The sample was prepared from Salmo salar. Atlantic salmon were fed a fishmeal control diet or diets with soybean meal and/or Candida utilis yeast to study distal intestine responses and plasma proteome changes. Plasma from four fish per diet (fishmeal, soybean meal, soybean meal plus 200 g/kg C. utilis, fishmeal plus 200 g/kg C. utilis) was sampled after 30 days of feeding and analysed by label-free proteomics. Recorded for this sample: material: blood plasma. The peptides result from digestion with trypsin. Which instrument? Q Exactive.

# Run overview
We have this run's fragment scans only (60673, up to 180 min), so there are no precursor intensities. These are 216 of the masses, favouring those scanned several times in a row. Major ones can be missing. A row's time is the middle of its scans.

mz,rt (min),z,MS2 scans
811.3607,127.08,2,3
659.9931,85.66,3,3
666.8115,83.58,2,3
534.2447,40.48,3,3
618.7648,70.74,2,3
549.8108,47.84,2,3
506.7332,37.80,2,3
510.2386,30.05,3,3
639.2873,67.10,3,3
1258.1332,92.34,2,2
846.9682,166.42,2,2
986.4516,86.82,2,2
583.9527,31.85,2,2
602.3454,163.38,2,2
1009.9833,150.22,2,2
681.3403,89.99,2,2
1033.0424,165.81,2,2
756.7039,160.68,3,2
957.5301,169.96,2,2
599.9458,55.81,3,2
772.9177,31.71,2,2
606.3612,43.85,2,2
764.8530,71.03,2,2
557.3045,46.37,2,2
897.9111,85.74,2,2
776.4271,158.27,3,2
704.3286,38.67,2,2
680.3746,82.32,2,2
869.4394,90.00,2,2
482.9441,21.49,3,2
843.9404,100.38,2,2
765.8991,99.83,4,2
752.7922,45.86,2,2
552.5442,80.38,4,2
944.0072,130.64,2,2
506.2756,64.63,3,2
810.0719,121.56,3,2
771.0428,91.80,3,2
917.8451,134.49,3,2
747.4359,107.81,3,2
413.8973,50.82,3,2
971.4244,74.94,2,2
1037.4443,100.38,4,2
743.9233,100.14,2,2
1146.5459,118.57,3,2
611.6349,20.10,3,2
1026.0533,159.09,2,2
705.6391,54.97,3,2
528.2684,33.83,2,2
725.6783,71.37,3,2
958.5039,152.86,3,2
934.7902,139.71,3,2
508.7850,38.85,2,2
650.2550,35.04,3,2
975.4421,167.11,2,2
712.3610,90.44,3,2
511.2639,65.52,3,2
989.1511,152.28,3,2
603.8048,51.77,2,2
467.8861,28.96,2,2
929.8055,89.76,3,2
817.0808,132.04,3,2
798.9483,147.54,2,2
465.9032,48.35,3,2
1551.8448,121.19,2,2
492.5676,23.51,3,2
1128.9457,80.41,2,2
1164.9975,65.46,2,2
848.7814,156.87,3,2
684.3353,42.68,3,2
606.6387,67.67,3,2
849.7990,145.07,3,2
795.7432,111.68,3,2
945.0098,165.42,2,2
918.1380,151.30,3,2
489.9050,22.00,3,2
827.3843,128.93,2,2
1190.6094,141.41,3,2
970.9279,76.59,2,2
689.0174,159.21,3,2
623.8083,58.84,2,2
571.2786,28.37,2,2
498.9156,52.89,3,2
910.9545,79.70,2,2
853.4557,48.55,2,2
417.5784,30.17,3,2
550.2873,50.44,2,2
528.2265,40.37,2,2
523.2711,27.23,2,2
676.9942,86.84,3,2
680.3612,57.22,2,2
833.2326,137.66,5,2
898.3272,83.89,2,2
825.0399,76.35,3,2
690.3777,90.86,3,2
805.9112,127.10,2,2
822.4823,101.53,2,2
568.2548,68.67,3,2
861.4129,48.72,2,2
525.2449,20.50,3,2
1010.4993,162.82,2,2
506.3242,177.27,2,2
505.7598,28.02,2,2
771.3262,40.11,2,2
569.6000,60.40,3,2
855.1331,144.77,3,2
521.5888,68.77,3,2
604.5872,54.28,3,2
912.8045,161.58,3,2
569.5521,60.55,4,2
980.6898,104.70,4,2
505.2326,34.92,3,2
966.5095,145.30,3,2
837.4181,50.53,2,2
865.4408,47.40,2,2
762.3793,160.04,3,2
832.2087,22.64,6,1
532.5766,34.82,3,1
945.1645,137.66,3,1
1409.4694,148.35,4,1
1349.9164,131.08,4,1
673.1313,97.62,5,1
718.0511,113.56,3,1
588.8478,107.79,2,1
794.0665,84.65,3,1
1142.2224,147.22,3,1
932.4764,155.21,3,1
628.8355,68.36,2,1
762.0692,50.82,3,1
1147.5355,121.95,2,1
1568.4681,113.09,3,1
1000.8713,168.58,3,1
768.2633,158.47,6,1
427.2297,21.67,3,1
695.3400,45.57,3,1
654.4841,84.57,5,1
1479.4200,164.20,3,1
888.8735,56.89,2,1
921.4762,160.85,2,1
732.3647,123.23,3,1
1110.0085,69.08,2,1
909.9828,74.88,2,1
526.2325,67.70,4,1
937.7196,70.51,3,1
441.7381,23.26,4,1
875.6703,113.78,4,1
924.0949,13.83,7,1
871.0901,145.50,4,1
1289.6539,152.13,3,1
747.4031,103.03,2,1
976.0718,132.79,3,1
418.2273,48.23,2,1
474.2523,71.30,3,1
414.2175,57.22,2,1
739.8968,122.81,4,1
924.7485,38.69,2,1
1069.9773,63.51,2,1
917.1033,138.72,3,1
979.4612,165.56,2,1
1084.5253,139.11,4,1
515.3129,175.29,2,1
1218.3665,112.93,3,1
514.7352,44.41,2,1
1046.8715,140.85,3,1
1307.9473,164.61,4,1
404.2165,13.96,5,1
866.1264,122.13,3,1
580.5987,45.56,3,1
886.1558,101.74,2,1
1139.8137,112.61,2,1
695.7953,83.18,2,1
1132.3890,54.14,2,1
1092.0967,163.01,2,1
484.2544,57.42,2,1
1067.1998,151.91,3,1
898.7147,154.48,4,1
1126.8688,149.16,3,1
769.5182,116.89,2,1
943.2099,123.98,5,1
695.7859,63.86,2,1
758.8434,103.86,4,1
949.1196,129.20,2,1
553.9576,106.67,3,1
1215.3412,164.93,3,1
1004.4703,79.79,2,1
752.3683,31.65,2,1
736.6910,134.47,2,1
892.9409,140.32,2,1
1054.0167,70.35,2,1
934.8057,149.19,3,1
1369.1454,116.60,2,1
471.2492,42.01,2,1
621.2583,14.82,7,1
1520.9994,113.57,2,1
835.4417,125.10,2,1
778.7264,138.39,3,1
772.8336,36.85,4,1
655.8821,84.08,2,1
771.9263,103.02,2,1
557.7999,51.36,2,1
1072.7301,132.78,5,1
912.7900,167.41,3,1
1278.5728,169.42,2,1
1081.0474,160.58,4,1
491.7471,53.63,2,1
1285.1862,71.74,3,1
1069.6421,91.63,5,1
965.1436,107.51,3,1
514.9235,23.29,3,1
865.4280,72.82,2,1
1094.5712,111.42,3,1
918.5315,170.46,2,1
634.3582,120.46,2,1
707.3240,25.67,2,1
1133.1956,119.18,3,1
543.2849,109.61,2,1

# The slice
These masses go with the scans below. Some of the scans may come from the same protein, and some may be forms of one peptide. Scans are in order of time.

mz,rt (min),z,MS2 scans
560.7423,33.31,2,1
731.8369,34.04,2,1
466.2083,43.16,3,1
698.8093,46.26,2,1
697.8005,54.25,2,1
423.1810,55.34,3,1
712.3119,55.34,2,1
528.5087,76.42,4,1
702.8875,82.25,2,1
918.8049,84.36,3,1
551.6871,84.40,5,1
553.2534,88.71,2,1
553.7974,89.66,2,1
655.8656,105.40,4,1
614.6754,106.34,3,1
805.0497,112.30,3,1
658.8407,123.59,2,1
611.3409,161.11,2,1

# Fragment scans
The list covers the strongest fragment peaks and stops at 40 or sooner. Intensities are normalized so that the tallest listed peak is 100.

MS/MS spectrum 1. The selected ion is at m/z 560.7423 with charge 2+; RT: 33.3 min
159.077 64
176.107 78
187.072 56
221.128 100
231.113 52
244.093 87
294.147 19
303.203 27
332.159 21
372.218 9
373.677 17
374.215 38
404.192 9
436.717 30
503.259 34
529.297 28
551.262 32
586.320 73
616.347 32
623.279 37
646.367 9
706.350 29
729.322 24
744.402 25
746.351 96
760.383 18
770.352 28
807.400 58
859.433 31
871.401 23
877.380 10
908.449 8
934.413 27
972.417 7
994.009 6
Peak assignments: 159.08 is a2, 187.07 is b2, 244.09 is b3, 303.20 is y3, 373.68 is y7²⁺, 529.30 is y5, 586.32 is y6, 729.32 is y7-NH3, 746.35 is y7, 934.41 is y9
Candidate: DAGMC(+57.02)GPEGVK
Chance of being right: 99%
Close rivals: nothing close
From: Hemopexin (hpxa, A0A1S3PQV6)

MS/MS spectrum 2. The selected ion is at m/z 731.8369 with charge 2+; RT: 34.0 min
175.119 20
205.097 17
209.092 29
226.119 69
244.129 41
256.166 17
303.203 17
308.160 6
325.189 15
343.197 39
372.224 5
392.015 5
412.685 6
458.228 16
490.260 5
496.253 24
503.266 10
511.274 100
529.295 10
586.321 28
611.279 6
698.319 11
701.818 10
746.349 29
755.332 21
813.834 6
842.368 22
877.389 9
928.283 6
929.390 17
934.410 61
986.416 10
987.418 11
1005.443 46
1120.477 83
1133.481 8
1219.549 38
Relative to scan 1, this peptide measures about 342.19 Da heavier. Recurring here: that scan's y3, y5, y6, y7 and y9.
Peak assignments: 226.12 is b2-H2O, 244.13 is b2, 303.20 is y3, 325.19 is b3-H2O, 343.20 is b3, 458.23 is b4, 529.30 is y5, 586.32 is y6, 746.35 is y7, 877.39 is y8, 934.41 is y9, 1005.44 is y10, 1120.48 is y11, 1219.55 is y12
Candidate: DKVDAGMC(+57.02)GPEGVK
Chance of being right: 99%
Close rivals: nothing close
From: Hemopexin (hpxa, A0A1S3PQV6)

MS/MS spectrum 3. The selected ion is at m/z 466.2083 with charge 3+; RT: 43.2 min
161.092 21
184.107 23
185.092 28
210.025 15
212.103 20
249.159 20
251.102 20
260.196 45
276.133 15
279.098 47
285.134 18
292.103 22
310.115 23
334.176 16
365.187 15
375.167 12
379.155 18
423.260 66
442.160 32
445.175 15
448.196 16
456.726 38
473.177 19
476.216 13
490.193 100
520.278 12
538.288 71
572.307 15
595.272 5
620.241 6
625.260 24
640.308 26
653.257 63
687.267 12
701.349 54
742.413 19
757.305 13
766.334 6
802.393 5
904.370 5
Peak assignments: 292.10 is b3-H2O, 310.12 is b3, 365.19 is y3, 379.16 is b6²⁺, 473.18 is b4, 476.22 is y4-NH3, 620.24 is b5, 640.31 is y5, 757.31 is b6, 904.37 is b7
Candidate: GN(+0.98)HYFHFQSMK
Chance of being right: 95%
Close rivals: nothing close
From: Hemopexin (hpxa, A0A1S3PQV6)

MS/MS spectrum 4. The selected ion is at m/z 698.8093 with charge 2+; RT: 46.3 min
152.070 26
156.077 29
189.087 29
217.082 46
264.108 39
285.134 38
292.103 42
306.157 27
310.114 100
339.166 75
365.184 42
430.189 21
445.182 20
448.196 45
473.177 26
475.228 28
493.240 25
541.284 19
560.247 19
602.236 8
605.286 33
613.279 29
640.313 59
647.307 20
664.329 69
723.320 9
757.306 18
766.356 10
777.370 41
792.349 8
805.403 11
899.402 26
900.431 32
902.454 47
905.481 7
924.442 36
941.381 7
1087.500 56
Same neutral mass as scan 3, in a different charge state, but 3 min later. Shared peaks include scan 3's b3, b4, b6, y3 and y5.
Peak assignments: 292.10 is b3-H2O, 310.11 is b3, 365.18 is y3, 445.18 is a4, 448.20 is internal HYF, 473.18 is b4, 475.23 is y4-H2O, 493.24 is y4, 602.24 is b5-H2O, 640.31 is y5, 757.31 is b6, 777.37 is y6, 924.44 is y7, 1087.50 is y8
Candidate: GN(+0.98)HYFHFQSMK
Chance of being right: 80%
Close rivals: anything else (confidence 20%)
From: Hemopexin (hpxa, A0A1S3PQV6), if the peptide is right

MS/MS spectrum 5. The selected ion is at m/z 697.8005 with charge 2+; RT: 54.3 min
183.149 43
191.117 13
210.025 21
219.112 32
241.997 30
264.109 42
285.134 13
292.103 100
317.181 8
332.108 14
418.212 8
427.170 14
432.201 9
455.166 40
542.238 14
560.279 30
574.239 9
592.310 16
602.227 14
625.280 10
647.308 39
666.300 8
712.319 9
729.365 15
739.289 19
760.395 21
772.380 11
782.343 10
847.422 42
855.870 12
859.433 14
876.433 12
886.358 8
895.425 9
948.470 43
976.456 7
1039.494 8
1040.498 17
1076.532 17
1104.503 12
Peak assignments: no ion series assigned
Candidate: not identified

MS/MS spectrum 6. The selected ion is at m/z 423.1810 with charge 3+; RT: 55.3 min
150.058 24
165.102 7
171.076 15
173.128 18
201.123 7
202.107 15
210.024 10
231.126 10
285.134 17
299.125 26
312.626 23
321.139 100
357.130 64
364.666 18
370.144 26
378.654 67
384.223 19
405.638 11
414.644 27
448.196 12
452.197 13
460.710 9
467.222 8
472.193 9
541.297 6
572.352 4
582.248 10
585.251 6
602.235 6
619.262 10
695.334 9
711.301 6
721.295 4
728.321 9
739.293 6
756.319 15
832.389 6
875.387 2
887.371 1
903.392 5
Peak assignments: 150.06 is y1, 452.20 is b7²⁺, 472.19 is b4, 602.24 is b5-NH3, 619.26 is b5, 728.32 is a6, 739.29 is b6-NH3, 756.32 is b6, 875.39 is a7, 903.39 is b7
Candidate: GNHYFHFQSM
Chance of being right: 99%
Close rivals: nothing close
From: Hemopexin (hpxa, A0A1S3PQV6)

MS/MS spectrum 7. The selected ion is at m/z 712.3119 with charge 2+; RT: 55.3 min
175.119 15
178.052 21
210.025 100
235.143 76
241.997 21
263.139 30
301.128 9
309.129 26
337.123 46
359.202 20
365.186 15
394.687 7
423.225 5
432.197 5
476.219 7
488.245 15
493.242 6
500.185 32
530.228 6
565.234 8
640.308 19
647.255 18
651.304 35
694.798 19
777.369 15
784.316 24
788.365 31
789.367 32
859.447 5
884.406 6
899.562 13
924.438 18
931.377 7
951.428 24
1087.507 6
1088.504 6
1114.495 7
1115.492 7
Relative to scan 3, this peptide measures about 27.01 Da heavier. The peaks in common include that scan's y3 and y5. Shifted by that mass: that scan's b3 to 337.12, b4 to 500.19, b5 to 647.26, b6 to 784.32, b7 to 931.38.
Peak assignments: 309.13 is a3, 337.12 is b3, 365.19 is y3, 476.22 is y4-NH3, 493.24 is y4, 500.19 is b4, 530.23 is b8²⁺, 565.23 is b9-NH3²⁺, 640.31 is y5, 647.26 is b5, 777.37 is y6, 784.32 is b6, 924.44 is y7, 931.38 is b7, 1087.51 is y8, 1088.50 is y8 13C
Candidate: (+27.99)-GNHYFHFQSMK
Chance of being right: 85%
Close rivals: anything else (confidence 15%)
From: Hemopexin (hpxa, A0A1S3PQV6)

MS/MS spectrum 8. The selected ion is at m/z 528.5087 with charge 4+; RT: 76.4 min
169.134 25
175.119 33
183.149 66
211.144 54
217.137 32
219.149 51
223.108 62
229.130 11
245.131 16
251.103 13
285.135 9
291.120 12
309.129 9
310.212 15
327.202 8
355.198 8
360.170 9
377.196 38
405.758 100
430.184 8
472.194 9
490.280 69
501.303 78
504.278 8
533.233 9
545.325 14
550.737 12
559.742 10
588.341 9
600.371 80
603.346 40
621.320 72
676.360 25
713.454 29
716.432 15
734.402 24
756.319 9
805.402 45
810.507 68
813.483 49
Peak assignments: 175.12 is y1, 229.13 is y2-NH3, 291.12 is b3-H2O, 309.13 is b3, 360.17 is y3-NH3, 377.20 is y3, 472.19 is b4, 490.28 is y4, 550.74 is b9-H2O²⁺, 559.74 is b9²⁺, 621.32 is y5, 734.40 is y6, 756.32 is b6
Candidate: GNHYFHFQSMKIMLMAR
Chance of being right: 99%
Close rivals: nothing close
From: Hemopexin (hpxa, A0A1S3PQV6)
Further peaks fit a co-eluting peptide: LMPIVETVR, 2+, precursor 529.31. Ions: 245.13 is b2, 504.28 is y4, 603.35 is y5, 716.43 is y6, 813.48 is y7

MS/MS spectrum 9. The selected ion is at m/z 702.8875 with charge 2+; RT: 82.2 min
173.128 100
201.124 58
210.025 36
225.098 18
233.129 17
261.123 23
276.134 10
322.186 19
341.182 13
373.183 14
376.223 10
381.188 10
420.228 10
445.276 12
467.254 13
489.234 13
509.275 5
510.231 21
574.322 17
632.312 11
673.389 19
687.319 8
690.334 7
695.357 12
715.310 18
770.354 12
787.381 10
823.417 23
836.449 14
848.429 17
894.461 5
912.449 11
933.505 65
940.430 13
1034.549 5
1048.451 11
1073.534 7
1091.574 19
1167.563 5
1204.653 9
Peak assignments: 173.13 is a2, 201.12 is b2, 233.13 is internal PY-CO, 261.12 is internal PY, 445.28 is y4, 467.25 is y8²⁺, 489.23 is internal PYVE, 574.32 is y5, 673.39 is y6, 836.45 is y7, 933.51 is y8, 1034.55 is y9, 1091.57 is y10, 1204.65 is y11
Candidate: SILGTPYVENAIK
Chance of being right: 99%
Close rivals: nothing close
From: Selenoprotein Pa isoform X1 (selenop, A0ABM3DW32)

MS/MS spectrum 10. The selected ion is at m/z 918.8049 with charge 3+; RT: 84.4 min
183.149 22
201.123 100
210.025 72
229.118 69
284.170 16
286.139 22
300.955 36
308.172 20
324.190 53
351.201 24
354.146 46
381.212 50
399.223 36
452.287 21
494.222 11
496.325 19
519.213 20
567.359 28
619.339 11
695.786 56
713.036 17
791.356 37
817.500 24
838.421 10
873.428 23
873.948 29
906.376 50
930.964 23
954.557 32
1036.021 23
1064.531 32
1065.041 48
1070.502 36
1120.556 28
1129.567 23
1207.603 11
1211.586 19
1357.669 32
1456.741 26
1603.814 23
Peak assignments: 201.12 is a2, 229.12 is b2, 286.14 is internal GVE, 308.17 is internal AHV, 324.19 is b3-H2O, 381.21 is b4-H2O, 399.22 is b4, 496.33 is y4, 567.36 is y5, 817.50 is y7, 930.96 is y16²⁺, 954.56 is y8, 1036.02 is y18²⁺, 1064.53 is y19²⁺, 1065.04 is y19²⁺ 13C, 1120.56 is y20-NH3²⁺, 1357.67 is y11, 1456.74 is y12, 1603.81 is y13
Candidate: EVLGVEGPIDAAFVC(+57.02)QDHHIAHVIK
Chance of being right: 99%
Close rivals: nothing close
From: Hemopexin (hpxa, A0A1S3PQV6)

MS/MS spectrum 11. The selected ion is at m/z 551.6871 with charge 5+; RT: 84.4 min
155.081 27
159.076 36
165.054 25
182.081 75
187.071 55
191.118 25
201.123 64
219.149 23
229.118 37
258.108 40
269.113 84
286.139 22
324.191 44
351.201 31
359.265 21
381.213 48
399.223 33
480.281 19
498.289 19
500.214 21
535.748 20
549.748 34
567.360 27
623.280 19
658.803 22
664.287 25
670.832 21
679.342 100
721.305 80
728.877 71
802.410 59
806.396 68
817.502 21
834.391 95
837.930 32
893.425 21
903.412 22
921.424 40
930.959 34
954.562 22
Same neutral mass as scan 10, at another charge and at about the same time. The peaks in common include that scan's b2, b4, y5, y7, y8 and y16²⁺.
Peak assignments: 155.08 is internal GP, 159.08 is internal EG-CO, 187.07 is internal EG, 201.12 is a2, 229.12 is b2, 258.11 is internal DAA, 286.14 is internal GVE, 324.19 is b3-H2O, 359.27 is y3, 381.21 is b4-H2O, 399.22 is b4, 480.28 is b5-H2O, 498.29 is b5, 567.36 is y5, 670.83 is y11-NH3²⁺, 679.34 is y11²⁺, 728.88 is y12²⁺, 802.41 is y13²⁺, 817.50 is y7, 837.93 is y14²⁺, 930.96 is y16²⁺, 954.56 is y8
Candidate: EVLGVEGPIDAAFVC(+57.02)QDHHIAHVIK
Chance of being right: 99%
Close rivals: nothing close
From: Hemopexin (hpxa, A0A1S3PQV6)

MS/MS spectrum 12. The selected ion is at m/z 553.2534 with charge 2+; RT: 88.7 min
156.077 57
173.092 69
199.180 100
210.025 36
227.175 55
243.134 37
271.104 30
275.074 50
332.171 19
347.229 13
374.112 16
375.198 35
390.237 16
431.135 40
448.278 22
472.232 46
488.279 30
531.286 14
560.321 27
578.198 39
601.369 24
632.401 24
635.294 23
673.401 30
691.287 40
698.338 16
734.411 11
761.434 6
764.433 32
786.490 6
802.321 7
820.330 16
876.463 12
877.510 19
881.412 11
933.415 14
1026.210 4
Peak assignments: 156.08 is y1, 173.09 is b2, 271.10 is y2, 374.11 is y3, 431.14 is y4, 578.20 is y5, 691.29 is y6, 802.32 is y7-H2O, 820.33 is y7, 933.42 is y8
Candidate: TALELFGCDH
Chance of being right: 99%
Close rivals: nothing close
From: Hemopexin (hpxa, A0A1S3PQV6)

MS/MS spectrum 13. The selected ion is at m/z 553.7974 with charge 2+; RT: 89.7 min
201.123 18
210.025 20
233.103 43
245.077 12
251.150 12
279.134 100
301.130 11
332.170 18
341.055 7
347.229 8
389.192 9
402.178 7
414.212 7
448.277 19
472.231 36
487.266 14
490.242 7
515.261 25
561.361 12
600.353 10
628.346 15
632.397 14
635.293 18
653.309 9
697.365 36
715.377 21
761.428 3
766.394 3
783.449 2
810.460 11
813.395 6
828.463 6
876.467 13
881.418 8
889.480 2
Peak assignments: 279.13 is y2, 402.18 is internal TYH, 414.21 is internal YHI, 487.27 is a4, 515.26 is b4, 600.35 is a5, 628.35 is b5, 697.37 is b6-H2O, 715.38 is b6, 828.46 is b7
Candidate: LTYHISLPY
Chance of being right: 98%
Close rivals: nothing close
From: Selenoprotein Pa isoform X1 (selenop, A0ABM3DW32)

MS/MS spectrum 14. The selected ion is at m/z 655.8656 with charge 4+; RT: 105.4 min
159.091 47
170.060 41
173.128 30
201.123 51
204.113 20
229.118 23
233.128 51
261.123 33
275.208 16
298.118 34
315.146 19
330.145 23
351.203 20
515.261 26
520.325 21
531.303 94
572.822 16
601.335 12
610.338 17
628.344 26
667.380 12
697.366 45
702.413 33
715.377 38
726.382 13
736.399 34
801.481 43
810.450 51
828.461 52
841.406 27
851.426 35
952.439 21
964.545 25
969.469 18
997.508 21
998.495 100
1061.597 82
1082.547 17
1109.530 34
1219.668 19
Compared with scan 13, the neutral mass is about 1513.85 Da heavier. Recurring here: scan 13's b4, b5, b6 and b7.
Peak assignments: 173.13 is internal IS-CO, 201.12 is internal IS, 229.12 is internal VE, 233.13 is internal PY-CO, 261.12 is internal PY, 275.21 is y2, 515.26 is b4, 531.30 is y9²⁺, 572.82 is y10-H2O²⁺, 601.34 is y11-H2O²⁺, 610.34 is y11²⁺, 628.34 is b5, 697.37 is b6-H2O, 702.41 is y6, 715.38 is b6, 801.48 is y7, 810.45 is b7-H2O, 828.46 is b7, 964.55 is y8, 1061.60 is y9, 1219.67 is y11
Candidate: LTYHISLPYSILGTPYVENAIKK
Chance of being right: 90%
Close rivals: nothing close
From: Selenoprotein Pa isoform X1 (selenop, A0ABM3DW32)

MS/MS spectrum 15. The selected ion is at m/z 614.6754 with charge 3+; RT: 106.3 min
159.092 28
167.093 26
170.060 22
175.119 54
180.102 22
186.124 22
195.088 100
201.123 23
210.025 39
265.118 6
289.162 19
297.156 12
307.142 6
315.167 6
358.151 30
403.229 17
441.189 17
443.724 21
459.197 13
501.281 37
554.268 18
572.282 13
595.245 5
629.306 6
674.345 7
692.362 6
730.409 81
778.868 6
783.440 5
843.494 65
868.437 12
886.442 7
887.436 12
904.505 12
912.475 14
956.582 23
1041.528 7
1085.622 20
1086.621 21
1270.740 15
Peak assignments: 167.09 is a2, 175.12 is y1, 186.12 is internal GK, 195.09 is b2, 265.12 is internal YT, 297.16 is internal GKE-H2O, 315.17 is internal GKE, 358.15 is b3, 403.23 is y3, 441.19 is b4-H2O, 443.72 is b8²⁺, 459.20 is b4, 554.27 is b5-H2O, 572.28 is b5, 629.31 is b6, 730.41 is y6, 843.49 is y7, 868.44 is b8-H2O, 886.44 is b8, 956.58 is y8, 1085.62 is y9, 1086.62 is y9 13C, 1270.74 is y11
Candidate: GHYTIGKEIIDIVLDR
Chance of being right: 50%
Close rivals: GHYTIGKEIIDLVLDR (confidence 50%)
These differ only by I and L, which have the same mass.
From: Tubulin alpha chain (LOC106567090, A0A1S3LLQ8)

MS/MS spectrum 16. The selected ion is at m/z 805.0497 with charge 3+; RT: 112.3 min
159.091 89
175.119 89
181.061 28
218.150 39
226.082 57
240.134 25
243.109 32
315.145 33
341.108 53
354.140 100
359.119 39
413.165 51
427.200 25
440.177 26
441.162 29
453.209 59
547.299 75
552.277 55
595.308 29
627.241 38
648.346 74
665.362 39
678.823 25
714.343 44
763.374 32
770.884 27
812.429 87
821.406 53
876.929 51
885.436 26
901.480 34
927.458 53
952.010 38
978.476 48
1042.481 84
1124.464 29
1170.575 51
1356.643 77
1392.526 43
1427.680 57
Peak assignments: 159.09 is imm W, 175.12 is y1, 226.08 is b2-H2O, 315.15 is internal WQ, 341.11 is b3-H2O, 359.12 is b3, 440.18 is b4-H2O, 441.16 is b4-NH3, 453.21 is y3, 552.28 is y4, 627.24 is b5-NH3, 665.36 is y5, 678.82 is y11²⁺, 714.34 is y12²⁺, 770.88 is y13²⁺, 812.43 is y6, 821.41 is y14²⁺, 876.93 is y15-NH3²⁺, 885.44 is y15²⁺, 927.46 is y7, 978.48 is y16²⁺, 1042.48 is y8, 1170.58 is y9, 1356.64 is y11, 1427.68 is y12
Candidate: QDDVWQTLAGEKDDFLVYDR
Chance of being right: 99%
Close rivals: nothing close
From: Selenoprotein Pa isoform X1 (selenop, A0ABM3DW32)

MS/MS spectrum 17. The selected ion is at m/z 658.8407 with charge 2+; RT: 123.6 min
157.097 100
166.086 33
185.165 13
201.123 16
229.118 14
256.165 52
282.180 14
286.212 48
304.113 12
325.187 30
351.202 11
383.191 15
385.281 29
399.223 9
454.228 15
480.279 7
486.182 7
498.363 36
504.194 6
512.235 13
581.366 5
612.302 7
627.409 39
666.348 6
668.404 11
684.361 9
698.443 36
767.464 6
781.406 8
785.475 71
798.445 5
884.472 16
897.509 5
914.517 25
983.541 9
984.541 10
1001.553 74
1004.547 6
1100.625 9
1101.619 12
Against scan 10, this peptide measures about 1437.73 Da lighter. The peaks in common include that scan's b2 and b4. Shifted by that mass: scan 10's y13 to 166.09 (y1 here).
Peak assignments: 166.09 is y1, 201.12 is a2, 229.12 is b2, 399.22 is b4, 480.28 is b5-H2O, 666.35 is b7-H2O, 684.36 is b7, 781.41 is b8
Candidate: EVLGVEGPIDAAF
Chance of being right: 85%
Close rivals: anything else (confidence 15%)
From: Hemopexin (hpxa, A0A1S3PQV6)

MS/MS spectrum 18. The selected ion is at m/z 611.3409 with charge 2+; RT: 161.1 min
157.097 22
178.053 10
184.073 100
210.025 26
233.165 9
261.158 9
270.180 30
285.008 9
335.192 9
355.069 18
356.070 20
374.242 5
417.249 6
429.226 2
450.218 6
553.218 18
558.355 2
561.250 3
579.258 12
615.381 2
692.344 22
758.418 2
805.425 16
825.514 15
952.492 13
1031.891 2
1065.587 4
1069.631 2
Peak assignments: 157.10 is b1, 270.18 is b2, 417.25 is b3, 805.43 is b6, 952.49 is y7
Candidate: (+43.01)-LLFMKELER
Chance of being right: 85%
Close rivals: anything else (confidence 15%)
From: Protein salvador homolog 1 isoform X1 (sav1, A0A1S3RCM4)

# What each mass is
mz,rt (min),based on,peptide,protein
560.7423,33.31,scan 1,DAGMC(+57.02)GPEGVK,hpxa
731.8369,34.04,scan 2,DKVDAGMC(+57.02)GPEGVK,hpxa
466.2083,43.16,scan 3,GN(+0.98)HYFHFQSMK,hpxa
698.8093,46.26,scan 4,GN(+0.98)HYFHFQSMK (uncertain),"hpxa, if the peptide is right"
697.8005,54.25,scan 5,no label,-
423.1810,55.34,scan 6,GNHYFHFQSM,hpxa
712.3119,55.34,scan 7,(+27.99)-GNHYFHFQSMK,hpxa
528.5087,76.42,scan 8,GNHYFHFQSMKIMLMAR,hpxa
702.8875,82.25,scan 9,SILGTPYVENAIK,selenop
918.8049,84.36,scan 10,EVLGVEGPIDAAFVC(+57.02)QDHHIAHVIK,hpxa
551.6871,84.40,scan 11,EVLGVEGPIDAAFVC(+57.02)QDHHIAHVIK,hpxa
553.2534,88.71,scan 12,TALELFGCDH,hpxa
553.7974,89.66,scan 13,LTYHISLPY,selenop
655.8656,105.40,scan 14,LTYHISLPYSILGTPYVENAIKK,selenop
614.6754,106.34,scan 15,GHYTIGKEIIDIVLDR (I or L uncertain),Tubulin alpha chain (A0A1S3LLQ8)
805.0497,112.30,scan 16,QDDVWQTLAGEKDDFLVYDR,selenop
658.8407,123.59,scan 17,EVLGVEGPIDAAF,hpxa
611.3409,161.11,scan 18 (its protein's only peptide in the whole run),(+43.01)-LLFMKELER,sav1 (rests on one peptide)

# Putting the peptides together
- Scans 1, 2, 3, 6, 7, 8, 10, 11, 12 and 17: 8 peptides of Hemopexin (hpxa, A0A1S3PQV6). These scans cover residues 348-372, 398-411, 415-431 and 439-448 of its 448 residues. Scan 4 may belong here too.
- Scans 9, 13, 14 and 16: 4 peptides of Selenoprotein Pa isoform X1 (selenop, A0ABM3DW32). These scans cover residues 134-153 and 157-179 of its 415 residues.